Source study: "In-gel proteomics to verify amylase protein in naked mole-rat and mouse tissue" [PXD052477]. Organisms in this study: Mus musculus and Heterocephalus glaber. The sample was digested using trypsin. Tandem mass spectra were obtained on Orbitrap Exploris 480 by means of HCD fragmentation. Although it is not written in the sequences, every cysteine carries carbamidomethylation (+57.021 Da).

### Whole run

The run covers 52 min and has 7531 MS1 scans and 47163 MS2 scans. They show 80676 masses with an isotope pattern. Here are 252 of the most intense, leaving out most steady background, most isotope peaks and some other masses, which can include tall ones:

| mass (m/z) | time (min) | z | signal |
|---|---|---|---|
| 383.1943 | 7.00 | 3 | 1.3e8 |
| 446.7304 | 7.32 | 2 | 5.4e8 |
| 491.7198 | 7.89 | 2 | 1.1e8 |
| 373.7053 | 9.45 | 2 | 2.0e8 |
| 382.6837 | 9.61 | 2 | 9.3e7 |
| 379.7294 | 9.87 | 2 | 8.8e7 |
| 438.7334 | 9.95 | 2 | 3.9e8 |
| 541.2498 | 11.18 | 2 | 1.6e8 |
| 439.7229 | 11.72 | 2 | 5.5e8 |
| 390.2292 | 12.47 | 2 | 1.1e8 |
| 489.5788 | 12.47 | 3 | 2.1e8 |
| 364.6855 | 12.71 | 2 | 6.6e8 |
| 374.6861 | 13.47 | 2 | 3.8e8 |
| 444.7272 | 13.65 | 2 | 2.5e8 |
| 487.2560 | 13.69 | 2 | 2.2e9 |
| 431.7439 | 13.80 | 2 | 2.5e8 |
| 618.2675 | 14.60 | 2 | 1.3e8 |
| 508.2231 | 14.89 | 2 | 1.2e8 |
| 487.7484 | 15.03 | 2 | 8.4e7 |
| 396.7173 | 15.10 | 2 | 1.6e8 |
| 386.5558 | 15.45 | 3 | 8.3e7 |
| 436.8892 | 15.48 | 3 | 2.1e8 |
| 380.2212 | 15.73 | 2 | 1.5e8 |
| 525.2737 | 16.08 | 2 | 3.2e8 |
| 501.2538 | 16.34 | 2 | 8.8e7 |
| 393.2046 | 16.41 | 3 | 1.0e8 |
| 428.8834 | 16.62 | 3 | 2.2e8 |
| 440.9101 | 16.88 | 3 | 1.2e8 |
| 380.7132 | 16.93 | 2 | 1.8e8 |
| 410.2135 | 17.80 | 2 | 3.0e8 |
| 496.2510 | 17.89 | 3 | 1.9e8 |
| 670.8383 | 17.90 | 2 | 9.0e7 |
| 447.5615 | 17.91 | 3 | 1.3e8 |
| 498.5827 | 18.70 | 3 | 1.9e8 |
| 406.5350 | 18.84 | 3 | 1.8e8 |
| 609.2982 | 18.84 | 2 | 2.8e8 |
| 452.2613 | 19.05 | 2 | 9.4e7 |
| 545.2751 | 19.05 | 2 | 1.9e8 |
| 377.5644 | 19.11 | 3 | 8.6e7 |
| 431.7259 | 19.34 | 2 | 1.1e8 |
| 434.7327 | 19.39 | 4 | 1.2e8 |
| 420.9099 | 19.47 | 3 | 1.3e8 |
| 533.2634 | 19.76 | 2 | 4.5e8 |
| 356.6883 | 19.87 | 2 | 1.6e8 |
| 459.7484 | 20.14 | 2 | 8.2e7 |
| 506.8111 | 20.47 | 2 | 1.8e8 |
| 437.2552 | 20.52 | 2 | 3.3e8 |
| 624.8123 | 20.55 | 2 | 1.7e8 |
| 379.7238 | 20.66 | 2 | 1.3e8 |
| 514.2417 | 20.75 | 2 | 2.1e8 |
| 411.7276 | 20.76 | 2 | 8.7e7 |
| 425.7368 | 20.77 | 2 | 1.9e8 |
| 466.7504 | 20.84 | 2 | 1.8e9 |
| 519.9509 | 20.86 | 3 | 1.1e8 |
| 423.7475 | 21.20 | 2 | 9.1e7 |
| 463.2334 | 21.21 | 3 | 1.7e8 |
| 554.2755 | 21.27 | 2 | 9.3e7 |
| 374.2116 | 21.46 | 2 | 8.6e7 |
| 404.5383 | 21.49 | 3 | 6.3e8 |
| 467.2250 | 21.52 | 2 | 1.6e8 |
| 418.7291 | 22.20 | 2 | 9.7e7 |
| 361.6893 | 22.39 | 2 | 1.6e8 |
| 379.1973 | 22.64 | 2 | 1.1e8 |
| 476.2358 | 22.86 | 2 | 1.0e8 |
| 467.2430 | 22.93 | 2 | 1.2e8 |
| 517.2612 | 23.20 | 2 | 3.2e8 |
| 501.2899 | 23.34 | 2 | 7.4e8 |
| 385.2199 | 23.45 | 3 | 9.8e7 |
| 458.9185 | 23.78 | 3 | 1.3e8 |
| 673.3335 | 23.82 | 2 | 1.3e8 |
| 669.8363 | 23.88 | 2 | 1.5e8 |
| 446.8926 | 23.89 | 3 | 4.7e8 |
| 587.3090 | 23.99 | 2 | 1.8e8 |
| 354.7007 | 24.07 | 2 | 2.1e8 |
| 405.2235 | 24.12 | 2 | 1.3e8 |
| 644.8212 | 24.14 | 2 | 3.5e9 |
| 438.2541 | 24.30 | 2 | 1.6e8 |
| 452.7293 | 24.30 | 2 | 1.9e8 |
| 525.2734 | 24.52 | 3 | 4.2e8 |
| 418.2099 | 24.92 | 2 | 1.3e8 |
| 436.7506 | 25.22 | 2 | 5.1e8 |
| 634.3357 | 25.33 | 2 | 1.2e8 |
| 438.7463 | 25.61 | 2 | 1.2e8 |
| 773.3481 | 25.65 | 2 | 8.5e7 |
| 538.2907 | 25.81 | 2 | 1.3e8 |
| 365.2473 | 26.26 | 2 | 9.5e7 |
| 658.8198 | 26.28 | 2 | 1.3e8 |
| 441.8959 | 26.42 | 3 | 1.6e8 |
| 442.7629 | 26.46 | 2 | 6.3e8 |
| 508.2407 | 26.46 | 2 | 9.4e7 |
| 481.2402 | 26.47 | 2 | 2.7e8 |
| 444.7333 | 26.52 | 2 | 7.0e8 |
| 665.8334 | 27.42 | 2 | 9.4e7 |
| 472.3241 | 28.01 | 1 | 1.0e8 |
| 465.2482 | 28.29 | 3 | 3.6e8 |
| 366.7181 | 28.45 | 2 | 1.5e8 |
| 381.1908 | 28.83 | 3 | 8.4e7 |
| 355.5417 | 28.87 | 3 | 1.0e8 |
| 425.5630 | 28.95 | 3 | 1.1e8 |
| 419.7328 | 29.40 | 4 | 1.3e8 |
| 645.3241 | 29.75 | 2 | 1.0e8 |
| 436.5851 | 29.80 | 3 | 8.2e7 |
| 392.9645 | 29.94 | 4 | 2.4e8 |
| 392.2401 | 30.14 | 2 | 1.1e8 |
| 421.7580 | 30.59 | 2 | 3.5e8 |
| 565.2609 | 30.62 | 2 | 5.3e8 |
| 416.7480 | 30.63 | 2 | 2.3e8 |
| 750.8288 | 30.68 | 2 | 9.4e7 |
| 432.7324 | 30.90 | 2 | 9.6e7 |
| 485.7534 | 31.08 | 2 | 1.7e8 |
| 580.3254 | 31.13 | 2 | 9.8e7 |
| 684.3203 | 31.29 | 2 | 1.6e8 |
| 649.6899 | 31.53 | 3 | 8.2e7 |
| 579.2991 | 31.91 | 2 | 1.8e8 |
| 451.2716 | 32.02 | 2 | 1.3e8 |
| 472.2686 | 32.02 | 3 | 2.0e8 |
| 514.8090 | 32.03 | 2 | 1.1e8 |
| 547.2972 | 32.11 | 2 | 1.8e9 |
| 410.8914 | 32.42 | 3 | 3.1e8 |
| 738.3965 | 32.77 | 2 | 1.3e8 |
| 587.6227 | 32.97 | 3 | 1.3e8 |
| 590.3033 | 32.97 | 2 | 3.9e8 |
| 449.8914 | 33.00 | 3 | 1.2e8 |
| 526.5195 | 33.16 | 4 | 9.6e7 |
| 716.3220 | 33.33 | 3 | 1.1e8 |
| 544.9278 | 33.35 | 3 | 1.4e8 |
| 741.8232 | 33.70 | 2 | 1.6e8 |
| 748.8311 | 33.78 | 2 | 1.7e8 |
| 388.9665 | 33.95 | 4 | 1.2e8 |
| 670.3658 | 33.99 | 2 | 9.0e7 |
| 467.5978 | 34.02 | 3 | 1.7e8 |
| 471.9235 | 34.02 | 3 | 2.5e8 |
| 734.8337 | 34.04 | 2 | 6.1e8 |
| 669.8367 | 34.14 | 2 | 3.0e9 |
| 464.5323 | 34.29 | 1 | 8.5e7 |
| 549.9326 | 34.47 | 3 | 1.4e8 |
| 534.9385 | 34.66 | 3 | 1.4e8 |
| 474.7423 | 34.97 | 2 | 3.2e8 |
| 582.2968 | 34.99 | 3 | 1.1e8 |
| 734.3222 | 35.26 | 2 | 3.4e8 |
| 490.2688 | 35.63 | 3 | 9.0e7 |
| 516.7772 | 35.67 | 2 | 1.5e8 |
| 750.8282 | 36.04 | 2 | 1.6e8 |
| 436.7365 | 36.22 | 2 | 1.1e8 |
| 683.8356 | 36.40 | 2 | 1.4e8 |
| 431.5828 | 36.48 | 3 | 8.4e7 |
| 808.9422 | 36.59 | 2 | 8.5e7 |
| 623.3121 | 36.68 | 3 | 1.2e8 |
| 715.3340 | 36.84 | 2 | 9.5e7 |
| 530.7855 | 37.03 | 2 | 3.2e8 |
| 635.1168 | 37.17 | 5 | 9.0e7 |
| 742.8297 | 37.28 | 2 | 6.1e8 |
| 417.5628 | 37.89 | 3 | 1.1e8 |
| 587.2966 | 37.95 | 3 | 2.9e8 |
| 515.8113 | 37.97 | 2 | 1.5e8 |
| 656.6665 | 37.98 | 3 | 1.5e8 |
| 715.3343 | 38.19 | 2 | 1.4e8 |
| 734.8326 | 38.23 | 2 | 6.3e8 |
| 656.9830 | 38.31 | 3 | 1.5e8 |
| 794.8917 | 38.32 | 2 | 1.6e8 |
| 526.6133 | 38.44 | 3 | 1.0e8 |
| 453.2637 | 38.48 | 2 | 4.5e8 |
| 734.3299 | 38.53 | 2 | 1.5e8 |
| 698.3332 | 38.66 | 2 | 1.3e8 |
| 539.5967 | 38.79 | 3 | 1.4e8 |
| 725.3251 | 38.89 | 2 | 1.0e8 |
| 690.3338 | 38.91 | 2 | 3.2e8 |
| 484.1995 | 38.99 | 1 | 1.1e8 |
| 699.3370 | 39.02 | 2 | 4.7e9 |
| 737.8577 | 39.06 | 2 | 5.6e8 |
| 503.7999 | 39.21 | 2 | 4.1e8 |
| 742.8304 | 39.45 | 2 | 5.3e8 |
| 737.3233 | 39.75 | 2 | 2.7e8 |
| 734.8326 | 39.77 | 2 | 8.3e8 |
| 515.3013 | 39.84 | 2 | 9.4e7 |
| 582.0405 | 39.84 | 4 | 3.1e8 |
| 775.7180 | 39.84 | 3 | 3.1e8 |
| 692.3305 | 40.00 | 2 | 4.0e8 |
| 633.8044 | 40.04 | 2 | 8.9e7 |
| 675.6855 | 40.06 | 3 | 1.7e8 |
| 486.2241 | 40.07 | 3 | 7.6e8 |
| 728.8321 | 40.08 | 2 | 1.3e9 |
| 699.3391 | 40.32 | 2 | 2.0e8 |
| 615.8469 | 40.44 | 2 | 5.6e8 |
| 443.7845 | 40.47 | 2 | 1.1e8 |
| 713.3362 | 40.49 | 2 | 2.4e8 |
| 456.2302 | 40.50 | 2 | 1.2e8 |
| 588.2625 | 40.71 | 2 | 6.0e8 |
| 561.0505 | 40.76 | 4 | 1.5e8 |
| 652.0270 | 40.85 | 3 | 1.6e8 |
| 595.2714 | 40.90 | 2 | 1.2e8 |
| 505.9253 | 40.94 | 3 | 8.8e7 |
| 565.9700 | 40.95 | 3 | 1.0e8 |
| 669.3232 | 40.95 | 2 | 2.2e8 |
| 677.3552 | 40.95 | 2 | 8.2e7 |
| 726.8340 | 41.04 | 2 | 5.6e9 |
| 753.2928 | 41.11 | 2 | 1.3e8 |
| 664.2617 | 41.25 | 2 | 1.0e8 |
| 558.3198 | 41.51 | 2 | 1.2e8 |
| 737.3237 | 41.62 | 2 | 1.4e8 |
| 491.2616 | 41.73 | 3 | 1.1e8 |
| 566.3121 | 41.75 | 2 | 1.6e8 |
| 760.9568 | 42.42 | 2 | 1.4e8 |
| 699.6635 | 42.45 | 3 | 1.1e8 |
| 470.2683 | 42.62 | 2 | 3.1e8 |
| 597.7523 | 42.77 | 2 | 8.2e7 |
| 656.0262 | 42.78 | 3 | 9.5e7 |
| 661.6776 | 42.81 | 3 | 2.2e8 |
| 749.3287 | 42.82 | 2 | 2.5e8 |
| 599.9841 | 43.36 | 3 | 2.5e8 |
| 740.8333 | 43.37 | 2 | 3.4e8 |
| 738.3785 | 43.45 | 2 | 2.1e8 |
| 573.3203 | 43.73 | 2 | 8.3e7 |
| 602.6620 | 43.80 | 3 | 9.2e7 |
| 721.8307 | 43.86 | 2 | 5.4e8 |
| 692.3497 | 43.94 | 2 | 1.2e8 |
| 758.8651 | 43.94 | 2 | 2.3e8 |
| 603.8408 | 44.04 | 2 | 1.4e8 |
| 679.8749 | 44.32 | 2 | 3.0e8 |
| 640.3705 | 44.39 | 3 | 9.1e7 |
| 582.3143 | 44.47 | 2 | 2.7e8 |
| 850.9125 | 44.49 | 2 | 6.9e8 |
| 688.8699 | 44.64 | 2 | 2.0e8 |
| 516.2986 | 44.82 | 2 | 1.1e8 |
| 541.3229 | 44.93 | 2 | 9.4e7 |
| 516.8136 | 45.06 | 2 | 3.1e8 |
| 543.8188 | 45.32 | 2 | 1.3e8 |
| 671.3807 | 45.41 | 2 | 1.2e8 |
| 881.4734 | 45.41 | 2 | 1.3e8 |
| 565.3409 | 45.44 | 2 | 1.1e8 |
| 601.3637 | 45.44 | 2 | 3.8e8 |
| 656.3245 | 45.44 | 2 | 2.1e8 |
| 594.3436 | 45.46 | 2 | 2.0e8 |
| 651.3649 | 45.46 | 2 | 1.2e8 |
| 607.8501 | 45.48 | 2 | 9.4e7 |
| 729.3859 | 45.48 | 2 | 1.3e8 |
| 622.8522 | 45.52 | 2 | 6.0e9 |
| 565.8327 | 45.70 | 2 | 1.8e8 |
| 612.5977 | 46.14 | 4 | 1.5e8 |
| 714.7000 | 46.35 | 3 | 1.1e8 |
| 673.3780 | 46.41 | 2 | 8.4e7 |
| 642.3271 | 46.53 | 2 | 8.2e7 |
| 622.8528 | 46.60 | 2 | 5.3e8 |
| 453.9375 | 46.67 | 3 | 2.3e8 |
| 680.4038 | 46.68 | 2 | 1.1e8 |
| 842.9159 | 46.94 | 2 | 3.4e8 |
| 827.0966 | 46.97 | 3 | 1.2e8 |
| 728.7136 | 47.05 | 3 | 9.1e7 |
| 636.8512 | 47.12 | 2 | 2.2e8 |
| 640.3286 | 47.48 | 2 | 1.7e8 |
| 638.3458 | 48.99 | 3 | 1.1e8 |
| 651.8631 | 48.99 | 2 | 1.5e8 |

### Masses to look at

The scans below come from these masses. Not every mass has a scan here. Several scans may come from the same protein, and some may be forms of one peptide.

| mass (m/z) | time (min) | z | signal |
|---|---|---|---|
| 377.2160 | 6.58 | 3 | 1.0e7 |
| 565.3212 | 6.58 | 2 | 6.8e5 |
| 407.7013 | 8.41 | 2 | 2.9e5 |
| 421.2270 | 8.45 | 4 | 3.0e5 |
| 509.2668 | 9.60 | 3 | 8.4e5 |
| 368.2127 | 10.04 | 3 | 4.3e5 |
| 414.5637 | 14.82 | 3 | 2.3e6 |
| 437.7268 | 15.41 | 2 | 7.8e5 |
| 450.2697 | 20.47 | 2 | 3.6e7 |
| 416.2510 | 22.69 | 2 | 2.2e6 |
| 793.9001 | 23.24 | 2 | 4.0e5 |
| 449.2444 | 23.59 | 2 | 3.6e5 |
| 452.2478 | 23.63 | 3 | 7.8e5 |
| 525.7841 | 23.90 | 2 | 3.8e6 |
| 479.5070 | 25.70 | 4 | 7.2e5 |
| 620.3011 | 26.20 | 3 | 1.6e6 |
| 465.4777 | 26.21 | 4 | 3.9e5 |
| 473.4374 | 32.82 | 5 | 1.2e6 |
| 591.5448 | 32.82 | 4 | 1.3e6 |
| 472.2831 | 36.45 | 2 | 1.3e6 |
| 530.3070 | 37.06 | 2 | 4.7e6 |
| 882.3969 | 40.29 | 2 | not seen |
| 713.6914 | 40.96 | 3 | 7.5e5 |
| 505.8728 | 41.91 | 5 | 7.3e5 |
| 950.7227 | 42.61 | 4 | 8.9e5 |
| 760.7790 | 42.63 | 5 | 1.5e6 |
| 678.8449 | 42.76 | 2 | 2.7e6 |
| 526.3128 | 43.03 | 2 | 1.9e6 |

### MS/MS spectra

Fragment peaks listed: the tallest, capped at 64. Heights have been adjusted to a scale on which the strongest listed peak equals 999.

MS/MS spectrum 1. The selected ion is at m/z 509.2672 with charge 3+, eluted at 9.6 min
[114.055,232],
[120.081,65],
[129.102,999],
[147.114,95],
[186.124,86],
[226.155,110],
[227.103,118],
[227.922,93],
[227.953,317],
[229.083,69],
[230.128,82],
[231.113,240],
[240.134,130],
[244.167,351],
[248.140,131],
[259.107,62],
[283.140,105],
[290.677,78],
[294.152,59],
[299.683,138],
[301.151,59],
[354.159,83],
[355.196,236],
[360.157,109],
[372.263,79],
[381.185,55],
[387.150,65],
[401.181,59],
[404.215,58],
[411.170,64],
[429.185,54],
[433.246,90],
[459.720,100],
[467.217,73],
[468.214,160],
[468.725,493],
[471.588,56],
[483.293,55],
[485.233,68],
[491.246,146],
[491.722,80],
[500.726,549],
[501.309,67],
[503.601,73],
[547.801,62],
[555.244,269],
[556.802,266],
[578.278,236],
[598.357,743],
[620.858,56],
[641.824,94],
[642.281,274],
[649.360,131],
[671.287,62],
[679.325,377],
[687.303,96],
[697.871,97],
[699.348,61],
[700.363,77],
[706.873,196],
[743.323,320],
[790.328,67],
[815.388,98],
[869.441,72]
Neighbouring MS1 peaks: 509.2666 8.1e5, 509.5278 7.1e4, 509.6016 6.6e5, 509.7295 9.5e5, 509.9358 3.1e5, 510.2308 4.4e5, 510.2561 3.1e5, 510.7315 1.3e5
Best hit: [+42.0106]-ADGKAGEEKPEKPK
Confidence: 99%
Not ruled out: none found
Assignments: 114.055 = b1; 129.102 = y1-H2O; 147.114 = y1; 226.155 = y2-H2O; 229.083 = b2; 244.167 = y2; 290.677 = y5-H2O(2+); 299.683 = y5(2+); 301.151 = int DGK; 372.263 = y3; 387.150 = int AGEE; 433.246 = y12(3+); 468.214 = b5-NH3; 471.588 = y13(3+); 483.293 = y4-H2O; 485.233 = b5; 501.309 = y4; 503.601 = prec-NH3(3+); 547.801 = y10-H2O(2+); 556.802 = y10(2+); 598.357 = y5; 620.858 = y11(2+); 641.824 = b12(2+); 649.360 = y12(2+); 697.871 = y13-H2O(2+); 706.873 = y13(2+)
Probably mixed in: QFTSSSSM[+15.9949]K, charge 2, m/z 509.73; its peaks: 294.152 = y2; 381.185 = y3; 555.244 = y5; 642.281 = y6; 743.323 = y7

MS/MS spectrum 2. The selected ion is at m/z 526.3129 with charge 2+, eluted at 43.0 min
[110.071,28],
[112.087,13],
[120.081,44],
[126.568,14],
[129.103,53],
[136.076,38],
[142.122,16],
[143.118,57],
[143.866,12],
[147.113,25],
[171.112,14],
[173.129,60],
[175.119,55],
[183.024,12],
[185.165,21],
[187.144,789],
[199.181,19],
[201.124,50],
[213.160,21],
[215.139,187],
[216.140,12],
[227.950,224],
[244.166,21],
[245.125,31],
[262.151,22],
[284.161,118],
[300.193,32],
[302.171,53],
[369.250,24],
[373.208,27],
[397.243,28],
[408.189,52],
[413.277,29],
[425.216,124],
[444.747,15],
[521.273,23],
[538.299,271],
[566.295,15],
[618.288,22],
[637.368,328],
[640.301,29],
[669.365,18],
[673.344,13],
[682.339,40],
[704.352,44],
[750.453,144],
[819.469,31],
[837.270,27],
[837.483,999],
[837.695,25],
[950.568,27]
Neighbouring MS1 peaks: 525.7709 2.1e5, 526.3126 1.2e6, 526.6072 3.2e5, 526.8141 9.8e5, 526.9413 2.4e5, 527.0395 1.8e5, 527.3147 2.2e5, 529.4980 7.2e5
Best hit: TLSLVLYSR
Confidence: 99%
Not ruled out: none found
Assignments: 112.087 = immonium R-NH3; 136.076 = immonium Y; 173.129 = int LS-CO; 175.119 = y1; 185.165 = int LV-CO; 187.144 = a2; 201.124 = int LS; 213.160 = int LV; 215.139 = b2; 245.125 = y2-NH3; 262.151 = y2; 284.161 = b3-H2O; 300.193 = int SLV; 302.171 = b3; 397.243 = b4-H2O; 408.189 = y3-NH3; 413.277 = int LSLV; 425.216 = y3; 521.273 = y4-NH3; 538.299 = y4; 637.368 = y5; 750.453 = y6; 819.469 = y7-H2O; 837.483 = y7; 950.568 = y8

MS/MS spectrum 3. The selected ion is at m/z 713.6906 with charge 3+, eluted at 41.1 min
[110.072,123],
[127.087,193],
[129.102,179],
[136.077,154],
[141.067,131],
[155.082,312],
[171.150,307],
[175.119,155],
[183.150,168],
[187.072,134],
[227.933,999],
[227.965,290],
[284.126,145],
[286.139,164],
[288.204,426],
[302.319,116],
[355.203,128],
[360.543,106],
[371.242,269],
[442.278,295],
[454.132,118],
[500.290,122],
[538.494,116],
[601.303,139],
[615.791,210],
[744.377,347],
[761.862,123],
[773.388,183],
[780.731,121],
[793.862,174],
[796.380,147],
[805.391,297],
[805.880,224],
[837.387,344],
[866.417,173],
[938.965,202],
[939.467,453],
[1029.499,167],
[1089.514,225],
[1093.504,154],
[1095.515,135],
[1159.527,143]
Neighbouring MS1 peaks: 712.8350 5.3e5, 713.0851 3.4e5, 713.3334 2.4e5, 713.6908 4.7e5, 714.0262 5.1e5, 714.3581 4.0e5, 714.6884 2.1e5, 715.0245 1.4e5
Best hit: VVGPISGADLHGM[+31.9898]LEMPDLR
Confidence: 20%
Not ruled out: VVGPISGADLHGMLEM[+31.9898]PDLR (confidence 20%)
Assignments (best match): 110.072 = immonium H; 171.150 = a2; 175.119 = y1; 288.204 = y2; 615.791 = y10(2+); 837.387 = y15(2+); 1093.504 = y9

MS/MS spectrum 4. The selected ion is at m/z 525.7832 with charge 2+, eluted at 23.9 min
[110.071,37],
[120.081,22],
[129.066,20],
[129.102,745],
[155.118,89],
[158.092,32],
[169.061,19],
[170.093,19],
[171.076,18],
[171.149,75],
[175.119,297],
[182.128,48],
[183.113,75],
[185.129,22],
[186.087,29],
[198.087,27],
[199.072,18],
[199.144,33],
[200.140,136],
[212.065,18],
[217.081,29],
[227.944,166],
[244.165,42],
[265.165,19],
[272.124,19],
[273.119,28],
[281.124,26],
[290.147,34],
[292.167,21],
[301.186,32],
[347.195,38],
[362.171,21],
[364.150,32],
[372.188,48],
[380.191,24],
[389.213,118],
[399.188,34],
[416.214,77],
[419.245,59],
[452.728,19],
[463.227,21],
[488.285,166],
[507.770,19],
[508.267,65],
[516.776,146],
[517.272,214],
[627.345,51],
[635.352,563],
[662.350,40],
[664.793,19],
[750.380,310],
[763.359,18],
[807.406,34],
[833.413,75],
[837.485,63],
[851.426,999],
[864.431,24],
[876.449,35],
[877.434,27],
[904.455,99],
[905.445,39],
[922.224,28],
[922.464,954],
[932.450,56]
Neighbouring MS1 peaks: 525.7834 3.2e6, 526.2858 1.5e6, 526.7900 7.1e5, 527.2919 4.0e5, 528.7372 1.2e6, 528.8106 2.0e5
Best hit: KATDFVVDR
Confidence: 99%
Not ruled out: none found
Assignments: 120.081 = immonium F; 158.092 = y1-NH3; 171.149 = int VV-CO; 175.119 = y1; 182.128 = b2-H2O; 183.113 = b2-NH3; 199.072 = int TD-H2O; 199.144 = int VV; 200.140 = b2; 217.081 = int TD; 273.119 = y2-NH3; 290.147 = y2; 301.186 = b3; 362.171 = int DFV; 364.150 = int TDF; 372.188 = y3-NH3; 389.213 = y3; 399.188 = b4-NH3; 416.214 = b4; 452.728 = y8-H2O(2+); 488.285 = y4; 516.776 = prec-H2O(2+); 517.272 = prec-NH3(2+); 635.352 = y5; 662.350 = b6; 750.380 = y6; 833.413 = y7-H2O; 851.426 = y7; 876.449 = b8; 904.455 = y8-H2O; 905.445 = y8-NH3; 922.464 = y8

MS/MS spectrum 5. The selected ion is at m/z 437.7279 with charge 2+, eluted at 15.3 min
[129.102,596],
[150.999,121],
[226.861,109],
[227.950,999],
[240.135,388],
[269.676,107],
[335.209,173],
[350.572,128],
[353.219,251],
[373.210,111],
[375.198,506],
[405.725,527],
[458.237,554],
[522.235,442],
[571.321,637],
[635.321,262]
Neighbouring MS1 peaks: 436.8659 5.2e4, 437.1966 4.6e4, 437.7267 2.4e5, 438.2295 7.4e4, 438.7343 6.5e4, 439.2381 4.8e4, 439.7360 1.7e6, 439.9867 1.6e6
Best hit: [-17.0265]-QKLM[+15.9949]ARE
Confidence: 99%
Not ruled out: none found
Assignments: 240.135 = b2; 335.209 = b3-H2O; 353.219 = b3; 375.198 = y3; 405.725 = prec-CH4SO(2+); 458.237 = y4-CH4SO; 522.235 = y4; 571.321 = y5-CH4SO; 635.321 = y5

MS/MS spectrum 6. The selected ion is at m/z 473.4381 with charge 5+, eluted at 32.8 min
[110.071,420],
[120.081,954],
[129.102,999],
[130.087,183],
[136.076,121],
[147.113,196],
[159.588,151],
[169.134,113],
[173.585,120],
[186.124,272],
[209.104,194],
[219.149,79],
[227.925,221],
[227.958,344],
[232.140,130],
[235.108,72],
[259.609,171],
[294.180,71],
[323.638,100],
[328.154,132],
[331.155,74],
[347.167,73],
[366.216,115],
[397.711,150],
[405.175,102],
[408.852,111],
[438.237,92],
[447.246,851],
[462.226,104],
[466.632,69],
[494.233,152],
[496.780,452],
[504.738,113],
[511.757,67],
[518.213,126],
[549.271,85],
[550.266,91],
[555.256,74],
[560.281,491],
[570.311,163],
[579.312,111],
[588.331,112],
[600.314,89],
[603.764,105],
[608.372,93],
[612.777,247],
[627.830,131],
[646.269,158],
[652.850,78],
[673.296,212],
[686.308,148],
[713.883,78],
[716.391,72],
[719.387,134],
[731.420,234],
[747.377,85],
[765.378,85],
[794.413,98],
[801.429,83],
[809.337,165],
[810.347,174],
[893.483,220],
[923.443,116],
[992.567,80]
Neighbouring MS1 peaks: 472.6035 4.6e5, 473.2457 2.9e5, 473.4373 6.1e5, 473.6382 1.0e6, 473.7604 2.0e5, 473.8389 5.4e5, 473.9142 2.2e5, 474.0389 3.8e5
Best hit: HAHGDQYKATDFVVDRAGTFK
Confidence: 99%
Not ruled out: none found
Assignments: 110.071 = immonium H; 120.081 = immonium F; 129.102 = y1-H2O; 130.087 = y1-NH3; 136.076 = immonium Y; 147.113 = y1; 173.585 = b3(2+); 209.104 = b2; 259.609 = b5(2+); 294.180 = y2; 323.638 = b6(2+); 328.154 = b3-H2O; 397.711 = y7(2+); 405.175 = b7(2+); 408.852 = b11(3+); 438.237 = y8-H2O(2+); 447.246 = y8(2+); 496.780 = y9(2+); 504.738 = b9(2+); 518.213 = b5; 555.256 = b10(2+); 570.311 = y10(2+); 603.764 = b11-H2O(2+); 612.777 = b11(2+); 627.830 = y11(2+); 646.269 = b6; 686.308 = b12(2+); 713.883 = y13(2+); 794.413 = y7; 809.337 = b7; 893.483 = y8; 992.567 = y9

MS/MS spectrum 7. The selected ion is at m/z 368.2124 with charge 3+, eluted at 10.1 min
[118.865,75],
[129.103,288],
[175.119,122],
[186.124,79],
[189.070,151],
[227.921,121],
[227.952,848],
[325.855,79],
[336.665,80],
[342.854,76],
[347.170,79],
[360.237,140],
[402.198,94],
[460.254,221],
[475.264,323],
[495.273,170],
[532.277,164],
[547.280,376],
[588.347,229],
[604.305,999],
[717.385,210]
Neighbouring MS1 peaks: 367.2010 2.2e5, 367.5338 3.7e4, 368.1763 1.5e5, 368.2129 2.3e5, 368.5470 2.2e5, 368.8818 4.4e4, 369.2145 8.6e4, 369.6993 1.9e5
Best hit: KGTVVAEKDR
Confidence: 85%
Not ruled out: none found
Assignments: 175.119 = y1; 186.124 = b2; 547.280 = y4; 717.385 = y6

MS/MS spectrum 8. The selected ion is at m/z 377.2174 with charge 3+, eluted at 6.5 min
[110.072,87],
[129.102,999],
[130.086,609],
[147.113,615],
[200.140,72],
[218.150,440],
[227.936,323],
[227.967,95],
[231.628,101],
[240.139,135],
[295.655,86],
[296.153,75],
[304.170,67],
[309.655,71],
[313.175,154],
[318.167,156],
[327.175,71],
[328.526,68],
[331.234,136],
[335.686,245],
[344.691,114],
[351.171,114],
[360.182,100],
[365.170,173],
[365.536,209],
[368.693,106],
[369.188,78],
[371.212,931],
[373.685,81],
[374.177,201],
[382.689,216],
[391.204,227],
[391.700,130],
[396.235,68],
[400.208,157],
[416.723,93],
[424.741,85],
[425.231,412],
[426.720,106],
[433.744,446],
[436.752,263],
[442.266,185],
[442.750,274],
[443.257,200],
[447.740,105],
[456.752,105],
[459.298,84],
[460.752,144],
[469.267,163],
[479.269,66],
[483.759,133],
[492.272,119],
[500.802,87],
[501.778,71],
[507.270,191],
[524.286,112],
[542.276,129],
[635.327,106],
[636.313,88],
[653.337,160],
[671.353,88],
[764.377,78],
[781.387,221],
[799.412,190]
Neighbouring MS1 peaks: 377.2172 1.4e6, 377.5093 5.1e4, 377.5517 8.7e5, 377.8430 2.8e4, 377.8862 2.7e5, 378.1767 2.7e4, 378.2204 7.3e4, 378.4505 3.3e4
Best hit: EKRQEQIAK
Confidence: 99%
Not ruled out: none found
Assignments: 129.102 = y1-H2O; 130.086 = y1-NH3; 147.113 = y1; 200.140 = y2-H2O; 218.150 = y2; 240.139 = b2-H2O; 327.175 = b5-H2O(2+); 331.234 = y3; 371.212 = prec-H2O(3+); 391.204 = b6-H2O(2+); 391.700 = b6-NH3(2+); 396.235 = b3-H2O; 400.208 = b6(2+); 436.752 = y7(2+); 442.266 = y4-NH3; 447.740 = b7-H2O(2+); 456.752 = b7(2+); 459.298 = y4; 483.759 = b8-NH3(2+); 492.272 = b8(2+); 500.802 = y8(2+); 524.286 = b4-H2O; 653.337 = b5-H2O; 671.353 = b5; 781.387 = b6-H2O; 799.412 = b6

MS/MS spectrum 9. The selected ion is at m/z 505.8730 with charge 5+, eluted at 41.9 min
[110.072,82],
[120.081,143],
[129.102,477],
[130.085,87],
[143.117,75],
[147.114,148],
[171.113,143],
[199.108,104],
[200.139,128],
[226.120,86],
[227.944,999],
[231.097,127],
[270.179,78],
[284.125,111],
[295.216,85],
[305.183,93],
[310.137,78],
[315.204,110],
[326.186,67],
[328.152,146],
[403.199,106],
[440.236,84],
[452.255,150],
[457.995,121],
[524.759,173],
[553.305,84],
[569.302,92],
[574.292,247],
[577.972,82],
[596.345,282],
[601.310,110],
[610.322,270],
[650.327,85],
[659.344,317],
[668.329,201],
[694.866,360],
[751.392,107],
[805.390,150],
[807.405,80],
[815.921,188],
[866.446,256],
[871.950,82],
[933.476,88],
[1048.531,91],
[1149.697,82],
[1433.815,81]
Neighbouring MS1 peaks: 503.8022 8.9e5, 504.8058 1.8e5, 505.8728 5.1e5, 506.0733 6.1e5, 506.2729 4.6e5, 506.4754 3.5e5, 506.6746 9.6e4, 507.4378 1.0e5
Best hit: AKLPDATPTELAGLVDKHSEFASK
Confidence: 99%
Not ruled out: none found
Assignments: 110.072 = immonium H; 120.081 = immonium F; 129.102 = y1-H2O; 130.085 = y1-NH3; 143.117 = int GL-CO; 147.114 = y1; 171.113 = int GL; 199.108 = int TP; 200.139 = b2; 231.097 = int TE; 284.125 = int PDA; 295.216 = b3-H2O; 305.183 = y3; 328.152 = int PTE; 403.199 = y7(2+); 452.255 = y4; 524.759 = y9(2+); 569.302 = b11(2+); 574.292 = y10(2+); 577.972 = y16(3+); 596.345 = b6; 610.322 = y17(3+); 650.327 = y6-H2O; 659.344 = y12(2+); 668.329 = y6; 694.866 = y13(2+); 751.392 = y14(2+); 805.390 = y7; 807.405 = y15-NH3(2+); 815.921 = y15(2+); 866.446 = y16(2+); 933.476 = y8

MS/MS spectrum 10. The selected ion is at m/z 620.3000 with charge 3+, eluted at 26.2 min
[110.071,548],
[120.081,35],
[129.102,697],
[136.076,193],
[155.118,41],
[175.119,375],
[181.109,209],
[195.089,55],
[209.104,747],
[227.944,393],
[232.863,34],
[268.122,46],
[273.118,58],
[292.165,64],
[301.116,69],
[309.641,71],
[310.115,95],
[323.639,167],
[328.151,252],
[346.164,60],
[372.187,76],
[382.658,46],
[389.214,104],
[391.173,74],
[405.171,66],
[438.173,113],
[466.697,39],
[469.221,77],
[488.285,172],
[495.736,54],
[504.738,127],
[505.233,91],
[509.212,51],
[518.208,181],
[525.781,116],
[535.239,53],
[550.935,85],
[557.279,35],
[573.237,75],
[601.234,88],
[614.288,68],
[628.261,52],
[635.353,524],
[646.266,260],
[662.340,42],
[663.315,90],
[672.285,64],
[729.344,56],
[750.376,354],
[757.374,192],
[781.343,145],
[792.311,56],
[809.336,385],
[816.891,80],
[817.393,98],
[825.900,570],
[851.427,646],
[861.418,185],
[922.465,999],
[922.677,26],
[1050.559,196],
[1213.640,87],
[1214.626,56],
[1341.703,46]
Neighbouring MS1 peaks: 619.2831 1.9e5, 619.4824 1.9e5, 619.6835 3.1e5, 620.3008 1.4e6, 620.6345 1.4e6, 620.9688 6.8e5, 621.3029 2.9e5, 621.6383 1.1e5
Relative to scan 6, the neutral mass is about 504.28 Da lighter. Shared peaks include scan 6's b2, b5, b6, b6(2+), b7, b7(2+) and b9(2+). Shifted by that mass: scan 6's y8 to 389.214 (y3 here), y9 to 488.285 (y4 here).
Best hit: HAHGDQYKATDFVVDR
Confidence: 99%
Not ruled out: none found
Assignments: 110.071 = immonium H; 120.081 = immonium F; 136.076 = immonium Y; 175.119 = y1; 181.109 = a2; 195.089 = int HG; 209.104 = b2; 273.118 = y2-NH3; 292.165 = int YK; 301.116 = int GDQ; 310.115 = int HGD; 323.639 = b6(2+); 328.151 = b3-H2O; 346.164 = b3; 372.187 = y3-NH3; 389.214 = y3; 405.171 = b7(2+); 438.173 = int HGDQ; 469.221 = b8(2+); 488.285 = y4; 495.736 = b9-H2O(2+); 504.738 = b9(2+); 518.208 = b5; 525.781 = y9(2+); 550.935 = y14(3+); 628.261 = b6-H2O; 635.353 = y5; 646.266 = b6; 662.340 = y11-H2O(2+); 750.376 = y6; 757.374 = y13(2+); 781.343 = a7; 792.311 = b7-NH3; 809.336 = b7; 816.891 = y14-H2O(2+); 817.393 = y14-NH3(2+); 825.900 = y14(2+); 851.427 = y7; 861.418 = y15(2+); 922.465 = y8; 1050.559 = y9; 1213.640 = y10

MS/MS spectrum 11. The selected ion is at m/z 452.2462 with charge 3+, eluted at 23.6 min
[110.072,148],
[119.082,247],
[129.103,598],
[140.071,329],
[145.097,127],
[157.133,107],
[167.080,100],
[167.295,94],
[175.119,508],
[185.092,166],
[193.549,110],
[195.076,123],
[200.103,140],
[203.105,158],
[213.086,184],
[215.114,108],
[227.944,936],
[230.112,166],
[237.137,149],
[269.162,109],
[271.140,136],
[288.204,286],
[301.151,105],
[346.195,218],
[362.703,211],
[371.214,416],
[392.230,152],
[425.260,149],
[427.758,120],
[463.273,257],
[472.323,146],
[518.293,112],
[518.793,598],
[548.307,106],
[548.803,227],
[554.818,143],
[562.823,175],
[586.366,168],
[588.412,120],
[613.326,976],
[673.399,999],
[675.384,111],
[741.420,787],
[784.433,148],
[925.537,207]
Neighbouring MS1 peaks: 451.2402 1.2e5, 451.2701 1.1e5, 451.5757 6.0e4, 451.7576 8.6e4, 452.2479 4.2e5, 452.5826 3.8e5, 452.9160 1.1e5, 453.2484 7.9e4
Best hit: ETAQAIKGMHIR
Confidence: 99%
Not ruled out: none found
Assignments: 110.072 = immonium H; 175.119 = y1; 200.103 = int AQ; 203.105 = a2; 213.086 = b2-H2O; 271.140 = int AQA; 288.204 = y2; 301.151 = int TAQ; 362.703 = b7-H2O(2+); 371.214 = y6(2+); 425.260 = y3; 427.758 = y7(2+); 463.273 = y8(2+); 518.793 = y9-NH3(2+); 562.823 = y10(2+); 613.326 = y5; 741.420 = y6; 925.537 = y8

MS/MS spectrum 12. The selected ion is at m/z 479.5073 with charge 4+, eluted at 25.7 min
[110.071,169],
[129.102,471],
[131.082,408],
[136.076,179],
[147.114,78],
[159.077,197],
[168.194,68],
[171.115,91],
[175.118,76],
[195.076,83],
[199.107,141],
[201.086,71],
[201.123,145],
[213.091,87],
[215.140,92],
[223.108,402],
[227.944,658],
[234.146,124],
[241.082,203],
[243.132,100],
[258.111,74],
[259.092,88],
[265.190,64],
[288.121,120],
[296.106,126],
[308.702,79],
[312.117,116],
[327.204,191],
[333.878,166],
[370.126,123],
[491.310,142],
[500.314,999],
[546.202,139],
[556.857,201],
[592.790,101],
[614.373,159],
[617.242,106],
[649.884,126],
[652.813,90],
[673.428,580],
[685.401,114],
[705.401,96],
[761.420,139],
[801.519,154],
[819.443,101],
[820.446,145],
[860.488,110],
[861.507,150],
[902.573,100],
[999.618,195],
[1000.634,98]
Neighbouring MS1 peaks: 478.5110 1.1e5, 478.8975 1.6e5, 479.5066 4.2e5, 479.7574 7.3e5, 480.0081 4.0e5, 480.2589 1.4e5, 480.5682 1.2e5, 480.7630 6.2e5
Best hit: SAEEEAADLPTKPTKISK
Confidence: 99%
Not ruled out: none found
Assignments: 129.102 = y1-H2O; 131.082 = a2; 147.114 = y1; 159.077 = b2; 171.115 = int PT-CO; 199.107 = int PT; 201.086 = int AE; 201.123 = int IS; 234.146 = y2; 241.082 = int EE-H2O; 258.111 = int AAD; 259.092 = int EE; 288.121 = b3; 327.204 = int PTK; 333.878 = y9(3+); 491.310 = y9-H2O(2+); 500.314 = y9(2+); 546.202 = b5; 556.857 = y10(2+); 614.373 = y11(2+); 617.242 = b6; 649.884 = y12(2+); 673.428 = y6; 685.401 = y13(2+); 801.519 = y7; 902.573 = y8; 999.618 = y9

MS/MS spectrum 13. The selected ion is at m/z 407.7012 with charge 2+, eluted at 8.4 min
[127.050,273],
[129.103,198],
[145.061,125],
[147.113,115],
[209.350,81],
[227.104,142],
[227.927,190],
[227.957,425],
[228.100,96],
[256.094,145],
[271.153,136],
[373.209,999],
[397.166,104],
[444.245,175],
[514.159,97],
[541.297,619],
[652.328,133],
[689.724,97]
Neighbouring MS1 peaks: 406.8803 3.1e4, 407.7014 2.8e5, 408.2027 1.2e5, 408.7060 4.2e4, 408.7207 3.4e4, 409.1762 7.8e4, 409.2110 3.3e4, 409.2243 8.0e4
Best hit: GSEPAPEK
Confidence: 99%
Not ruled out: none found
Assignments: 127.050 = b2-H2O; 129.103 = y1-H2O; 145.061 = b2; 147.113 = y1; 227.104 = int EP; 256.094 = b3-H2O; 271.153 = y5(2+); 373.209 = y3; 444.245 = y4; 541.297 = y5; 652.328 = y6-H2O

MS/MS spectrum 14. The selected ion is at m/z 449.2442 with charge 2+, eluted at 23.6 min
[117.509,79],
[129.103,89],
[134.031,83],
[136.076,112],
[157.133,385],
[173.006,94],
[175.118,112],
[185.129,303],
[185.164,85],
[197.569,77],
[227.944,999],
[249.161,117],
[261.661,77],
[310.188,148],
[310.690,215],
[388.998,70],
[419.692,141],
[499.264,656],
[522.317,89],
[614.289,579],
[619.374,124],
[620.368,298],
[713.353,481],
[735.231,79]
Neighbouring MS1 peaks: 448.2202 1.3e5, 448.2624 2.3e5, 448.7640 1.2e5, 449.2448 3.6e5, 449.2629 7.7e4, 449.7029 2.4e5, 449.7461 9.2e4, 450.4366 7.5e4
Best hit: unknown

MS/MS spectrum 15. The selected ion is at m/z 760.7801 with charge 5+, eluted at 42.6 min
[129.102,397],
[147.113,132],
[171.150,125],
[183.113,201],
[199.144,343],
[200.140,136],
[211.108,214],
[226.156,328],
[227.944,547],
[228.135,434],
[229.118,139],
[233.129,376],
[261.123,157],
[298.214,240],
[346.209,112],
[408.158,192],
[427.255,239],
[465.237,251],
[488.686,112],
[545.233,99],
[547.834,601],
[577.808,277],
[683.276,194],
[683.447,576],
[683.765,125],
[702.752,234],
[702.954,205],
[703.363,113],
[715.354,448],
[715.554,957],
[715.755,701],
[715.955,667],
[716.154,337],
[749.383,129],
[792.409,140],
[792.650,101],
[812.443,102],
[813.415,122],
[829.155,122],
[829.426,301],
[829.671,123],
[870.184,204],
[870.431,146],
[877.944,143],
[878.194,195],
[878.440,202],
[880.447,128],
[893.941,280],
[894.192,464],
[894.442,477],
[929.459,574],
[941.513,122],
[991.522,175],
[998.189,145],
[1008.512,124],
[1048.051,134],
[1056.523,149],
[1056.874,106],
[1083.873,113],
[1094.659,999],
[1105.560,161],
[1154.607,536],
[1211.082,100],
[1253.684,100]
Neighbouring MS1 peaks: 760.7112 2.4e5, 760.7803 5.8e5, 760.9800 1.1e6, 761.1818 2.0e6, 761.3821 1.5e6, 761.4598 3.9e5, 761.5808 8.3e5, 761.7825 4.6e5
Best hit: INPYM[+15.9949]SSPCHIEM[+15.9949]ILTEKEQIVPKPEEEVAQK
Confidence: 90%
Not ruled out: none found
Assignments: 129.102 = y1-H2O; 147.113 = y1; 200.140 = a2; 211.108 = b2-NH3; 228.135 = b2; 346.209 = y3; 465.237 = y8(2+); 577.808 = y10(2+); 703.363 = y6; 715.354 = y30(5+); 715.554 = y30(5+) isotope; 715.755 = y30(5+) 2nd isotope; 715.955 = y30(5+) 3rd isotope; 812.443 = y14(2+); 929.459 = y8; 991.522 = y17(2+); 1154.607 = y10; 1253.684 = y11
Probably mixed in: VVVEPNTVPGVAVIK, charge 2, m/z 760.96; its peaks: 199.144 = b2; 298.214 = b3; 427.255 = b4; 683.447 = y7; 1094.659 = y11

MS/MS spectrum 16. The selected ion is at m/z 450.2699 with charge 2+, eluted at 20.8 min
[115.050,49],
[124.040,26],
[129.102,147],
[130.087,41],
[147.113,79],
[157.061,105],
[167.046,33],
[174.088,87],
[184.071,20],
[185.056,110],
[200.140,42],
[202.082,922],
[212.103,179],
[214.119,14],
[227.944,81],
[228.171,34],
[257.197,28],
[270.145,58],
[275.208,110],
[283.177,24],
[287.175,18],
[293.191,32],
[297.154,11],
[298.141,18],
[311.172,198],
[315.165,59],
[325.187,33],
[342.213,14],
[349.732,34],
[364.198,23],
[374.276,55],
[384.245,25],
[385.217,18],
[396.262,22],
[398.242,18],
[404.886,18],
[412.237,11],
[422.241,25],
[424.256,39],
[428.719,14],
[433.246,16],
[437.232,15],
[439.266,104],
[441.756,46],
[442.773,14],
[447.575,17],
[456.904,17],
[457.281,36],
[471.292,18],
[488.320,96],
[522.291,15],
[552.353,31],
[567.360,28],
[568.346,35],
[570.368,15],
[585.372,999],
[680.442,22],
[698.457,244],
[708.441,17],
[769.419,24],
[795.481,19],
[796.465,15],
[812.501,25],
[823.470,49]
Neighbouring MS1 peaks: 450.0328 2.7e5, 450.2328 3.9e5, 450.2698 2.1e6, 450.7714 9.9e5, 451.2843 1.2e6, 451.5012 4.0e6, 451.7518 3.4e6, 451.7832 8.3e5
Best hit: NSQPVVKK
Confidence: 90%
Not ruled out: none found
Assignments: 129.102 = y1-H2O; 130.087 = y1-NH3; 147.113 = y1; 174.088 = a2; 184.071 = b2-H2O; 185.056 = b2-NH3; 202.082 = b2; 257.197 = y2-H2O; 275.208 = y2; 325.187 = int QPV; 349.732 = y6(2+); 374.276 = y3; 384.245 = y7-H2O(2+); 424.256 = int QPVV; 441.756 = prec-NH3(2+); 698.457 = y6

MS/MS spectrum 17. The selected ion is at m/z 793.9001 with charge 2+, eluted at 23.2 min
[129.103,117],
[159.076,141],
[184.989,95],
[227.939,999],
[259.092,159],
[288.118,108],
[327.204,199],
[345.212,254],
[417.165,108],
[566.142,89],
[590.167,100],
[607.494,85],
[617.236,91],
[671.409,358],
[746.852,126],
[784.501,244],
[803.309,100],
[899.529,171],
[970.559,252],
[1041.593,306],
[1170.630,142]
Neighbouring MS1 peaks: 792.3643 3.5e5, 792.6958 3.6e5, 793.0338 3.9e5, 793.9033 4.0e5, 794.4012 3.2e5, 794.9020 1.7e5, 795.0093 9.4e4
Relative to scan 12, the neutral mass is about 328.21 Da lighter. The peaks in common include that scan's b2, b3 and b6. Shifted by that mass: scan 12's y6 to 345.212 (y3 here), y9 to 671.409 (y6 here).
Best hit: SAEEEAADLPTKPTK
Confidence: 99%
Not ruled out: none found
Assignments: 129.103 = y1-H2O; 159.076 = b2; 259.092 = int EE; 288.118 = b3; 327.204 = y3-H2O; 345.212 = y3; 417.165 = b4; 617.236 = b6; 671.409 = y6; 784.501 = y7; 803.309 = b8; 899.529 = y8; 970.559 = y9; 1041.593 = y10; 1170.630 = y11

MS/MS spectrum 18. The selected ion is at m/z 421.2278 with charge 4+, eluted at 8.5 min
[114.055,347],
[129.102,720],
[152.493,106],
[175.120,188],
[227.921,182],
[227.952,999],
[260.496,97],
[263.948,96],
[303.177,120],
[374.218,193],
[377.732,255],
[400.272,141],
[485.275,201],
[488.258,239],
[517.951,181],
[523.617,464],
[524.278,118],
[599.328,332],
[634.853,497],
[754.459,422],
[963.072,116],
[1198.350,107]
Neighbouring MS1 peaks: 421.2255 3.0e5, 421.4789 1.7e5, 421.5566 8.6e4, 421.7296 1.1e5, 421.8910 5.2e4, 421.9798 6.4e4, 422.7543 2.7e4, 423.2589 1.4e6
Against scan 1, the neutral mass is about 156.10 Da heavier. The peaks in common include scan 1's b1. Moved by the same mass, divided by the ion's charge: scan 1's y2 to 400.272 (y3 here), y5 to 754.459 (y6 here), y5(2+) to 377.732 (y6(2+) here), y10(2+) to 634.853 (y11(2+) here), y12(3+) to 485.275 (y13(3+) here).
Best hit: [+42.0106]-ADGKAGEEKPEKPKR
Confidence: 99%
Not ruled out: none found
Assignments: 114.055 = b1; 175.120 = y1; 377.732 = y6(2+); 400.272 = y3; 485.275 = y13(3+); 523.617 = y14(3+); 599.328 = y10(2+); 634.853 = y11(2+); 754.459 = y6

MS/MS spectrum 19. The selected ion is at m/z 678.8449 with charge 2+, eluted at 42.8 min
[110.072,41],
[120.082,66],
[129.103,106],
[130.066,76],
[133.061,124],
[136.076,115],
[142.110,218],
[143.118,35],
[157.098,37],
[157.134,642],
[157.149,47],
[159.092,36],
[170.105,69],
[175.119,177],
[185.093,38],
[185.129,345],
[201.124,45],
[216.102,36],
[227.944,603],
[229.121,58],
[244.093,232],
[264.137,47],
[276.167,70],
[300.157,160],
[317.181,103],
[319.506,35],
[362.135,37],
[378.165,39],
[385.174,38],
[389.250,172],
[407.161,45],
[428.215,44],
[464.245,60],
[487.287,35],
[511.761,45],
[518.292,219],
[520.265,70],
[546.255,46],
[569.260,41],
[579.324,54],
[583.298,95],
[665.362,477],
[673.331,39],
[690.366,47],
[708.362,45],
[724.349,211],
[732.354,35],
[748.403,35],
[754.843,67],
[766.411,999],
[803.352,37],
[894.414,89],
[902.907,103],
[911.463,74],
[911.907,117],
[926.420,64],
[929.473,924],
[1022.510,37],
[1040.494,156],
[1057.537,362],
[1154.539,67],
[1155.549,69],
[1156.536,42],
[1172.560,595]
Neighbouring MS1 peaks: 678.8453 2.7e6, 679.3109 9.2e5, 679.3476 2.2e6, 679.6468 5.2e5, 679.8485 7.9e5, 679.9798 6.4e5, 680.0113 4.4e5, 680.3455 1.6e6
Best hit: ALDQYTFELTR
Confidence: 99%
Not ruled out: none found
Assignments: 120.082 = immonium F; 136.076 = immonium Y; 157.134 = a2; 175.119 = y1; 185.129 = b2; 201.124 = int LD-CO; 229.121 = int LD; 244.093 = int DQ; 276.167 = y2; 300.157 = b3; 378.165 = int TFE; 389.250 = y3; 428.215 = b4; 518.292 = y4; 520.265 = y8-H2O(2+); 665.362 = y5; 748.403 = y6-H2O; 766.411 = y6; 911.463 = y7-H2O; 929.473 = y7; 1057.537 = y8; 1154.539 = y9-H2O; 1155.549 = y9-H2O isotope; 1172.560 = y9

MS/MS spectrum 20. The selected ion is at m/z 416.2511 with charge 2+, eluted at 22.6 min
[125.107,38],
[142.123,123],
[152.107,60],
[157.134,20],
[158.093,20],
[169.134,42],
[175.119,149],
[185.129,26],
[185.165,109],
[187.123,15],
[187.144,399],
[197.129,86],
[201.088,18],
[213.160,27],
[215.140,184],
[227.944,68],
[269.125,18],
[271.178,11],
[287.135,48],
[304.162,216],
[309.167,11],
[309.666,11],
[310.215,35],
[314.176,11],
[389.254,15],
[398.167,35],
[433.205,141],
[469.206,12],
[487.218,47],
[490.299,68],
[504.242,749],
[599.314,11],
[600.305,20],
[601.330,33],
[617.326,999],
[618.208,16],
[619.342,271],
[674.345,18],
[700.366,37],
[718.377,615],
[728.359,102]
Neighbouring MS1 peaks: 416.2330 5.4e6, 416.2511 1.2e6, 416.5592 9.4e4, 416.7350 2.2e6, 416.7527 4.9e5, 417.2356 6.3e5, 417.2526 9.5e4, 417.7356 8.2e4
Best hit: IVETTLR
Confidence: 90%
Not ruled out: none found
Assignments: 158.093 = y1-NH3; 175.119 = y1; 185.165 = a2; 213.160 = b2; 271.178 = y2-NH3; 389.254 = y3; 490.299 = y4; 601.330 = y5-H2O; 619.342 = y5

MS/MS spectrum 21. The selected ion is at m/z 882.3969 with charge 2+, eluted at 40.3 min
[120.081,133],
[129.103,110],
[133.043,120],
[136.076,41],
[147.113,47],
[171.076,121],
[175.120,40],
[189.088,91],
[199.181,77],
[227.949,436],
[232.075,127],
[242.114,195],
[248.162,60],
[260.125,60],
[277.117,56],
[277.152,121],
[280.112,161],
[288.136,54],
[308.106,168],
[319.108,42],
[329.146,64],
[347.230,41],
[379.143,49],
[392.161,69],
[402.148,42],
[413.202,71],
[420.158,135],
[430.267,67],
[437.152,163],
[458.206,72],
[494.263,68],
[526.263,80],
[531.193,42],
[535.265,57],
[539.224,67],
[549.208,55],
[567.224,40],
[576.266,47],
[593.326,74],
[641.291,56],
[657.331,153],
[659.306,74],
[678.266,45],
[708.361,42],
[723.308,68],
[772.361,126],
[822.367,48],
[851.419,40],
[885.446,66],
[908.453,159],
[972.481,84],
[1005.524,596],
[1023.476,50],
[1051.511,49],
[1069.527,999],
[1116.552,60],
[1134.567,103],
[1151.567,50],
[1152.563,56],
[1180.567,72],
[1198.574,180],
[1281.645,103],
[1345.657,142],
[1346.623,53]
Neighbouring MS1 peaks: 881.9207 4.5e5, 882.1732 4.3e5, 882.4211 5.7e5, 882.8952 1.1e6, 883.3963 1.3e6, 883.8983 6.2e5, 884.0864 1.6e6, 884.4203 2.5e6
Best hit: no reliable match

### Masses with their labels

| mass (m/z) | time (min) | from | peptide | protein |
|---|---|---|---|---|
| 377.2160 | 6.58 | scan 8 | EKRQEQIAK | Rps6 |
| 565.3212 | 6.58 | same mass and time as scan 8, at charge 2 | EKRQEQIAK | Rps6 |
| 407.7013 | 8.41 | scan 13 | GSEPAPEK | SMAP2 |
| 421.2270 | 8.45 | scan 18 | [+42.0106]-ADGKAGEEKPEKPKR | PCNP |
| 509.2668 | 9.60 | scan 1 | [+42.0106]-ADGKAGEEKPEKPK | PCNP |
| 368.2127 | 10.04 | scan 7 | KGTVVAEKDR | - |
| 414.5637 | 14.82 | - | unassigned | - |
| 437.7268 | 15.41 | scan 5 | [-17.0265]-QKLM[+15.9949]ARE | Rpl17 |
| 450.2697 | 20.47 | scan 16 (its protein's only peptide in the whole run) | NSQPVVKK | Entpd7 (rests on one peptide) |
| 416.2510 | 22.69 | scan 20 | IVETTLR | Vitamin D-binding protein (G5BE53) |
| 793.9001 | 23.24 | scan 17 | SAEEEAADLPTKPTK | PCNP |
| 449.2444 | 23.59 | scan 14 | unassigned | - |
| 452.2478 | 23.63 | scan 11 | ETAQAIKGMHIR | Rpl17 |
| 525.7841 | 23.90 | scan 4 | KATDFVVDR | Idh2 |
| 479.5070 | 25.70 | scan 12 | SAEEEAADLPTKPTKISK | PCNP |
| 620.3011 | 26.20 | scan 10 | HAHGDQYKATDFVVDR | Idh2 |
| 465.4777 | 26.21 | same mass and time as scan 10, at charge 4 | HAHGDQYKATDFVVDR | Idh2 |
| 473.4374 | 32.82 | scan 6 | HAHGDQYKATDFVVDRAGTFK | Idh2 |
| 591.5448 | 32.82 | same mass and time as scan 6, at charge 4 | HAHGDQYKATDFVVDRAGTFK | Idh2 |
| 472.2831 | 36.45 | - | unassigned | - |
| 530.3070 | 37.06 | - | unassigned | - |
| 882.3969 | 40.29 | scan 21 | unassigned | - |
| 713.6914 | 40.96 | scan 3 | VVGPISGADLHGM[+31.9898]LEMPDLR (only a guess) | DSG1 of Homo sapiens, a contaminant, if the peptide is right |
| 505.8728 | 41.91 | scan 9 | AKLPDATPTELAGLVDKHSEFASK | Vitamin D-binding protein (G5BE53) |
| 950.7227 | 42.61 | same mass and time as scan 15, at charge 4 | INPYM[+15.9949]SSPCHIEM[+15.9949]ILTEKEQIVPKPEEEVAQK | Rpl17 |
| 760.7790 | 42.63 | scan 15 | INPYM[+15.9949]SSPCHIEM[+15.9949]ILTEKEQIVPKPEEEVAQK | Rpl17 |
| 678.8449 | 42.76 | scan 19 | ALDQYTFELTR | Vitamin D-binding protein (G5BE53) |
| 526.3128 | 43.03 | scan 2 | TLSLVLYSR | Vitamin D-binding protein (G5BE53) |

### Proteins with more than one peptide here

- Scans 1, 12, 17 and 18: 4 peptides of PEST proteolytic signal-containing nuclear protein (PCNP, G5C018, Heterocephalus glaber). These scans cover residues 2-16 and 53-70 of its 178 residues.
- Scans 2, 9, 19 and 20: 4 peptides of Vitamin D-binding protein (GW7_21108, G5BE53, Heterocephalus glaber). These scans cover residues 42-50, 342-352, 364-370 and 428-451 of its 499 residues.
- Scans 4, 6 and 10: 3 peptides of Isocitrate dehydrogenase [NADP], mitochondrial (Idh2, P54071, Mus musculus). These scans cover residues 173-193 of its 452 residues.
- Scans 5, 11 and 15: 3 peptides of Large ribosomal subunit protein uL22 (Rpl17, Q9CPR4, Mus musculus). These scans cover residues 31-42, 136-167 and 178-184 of its 184 residues.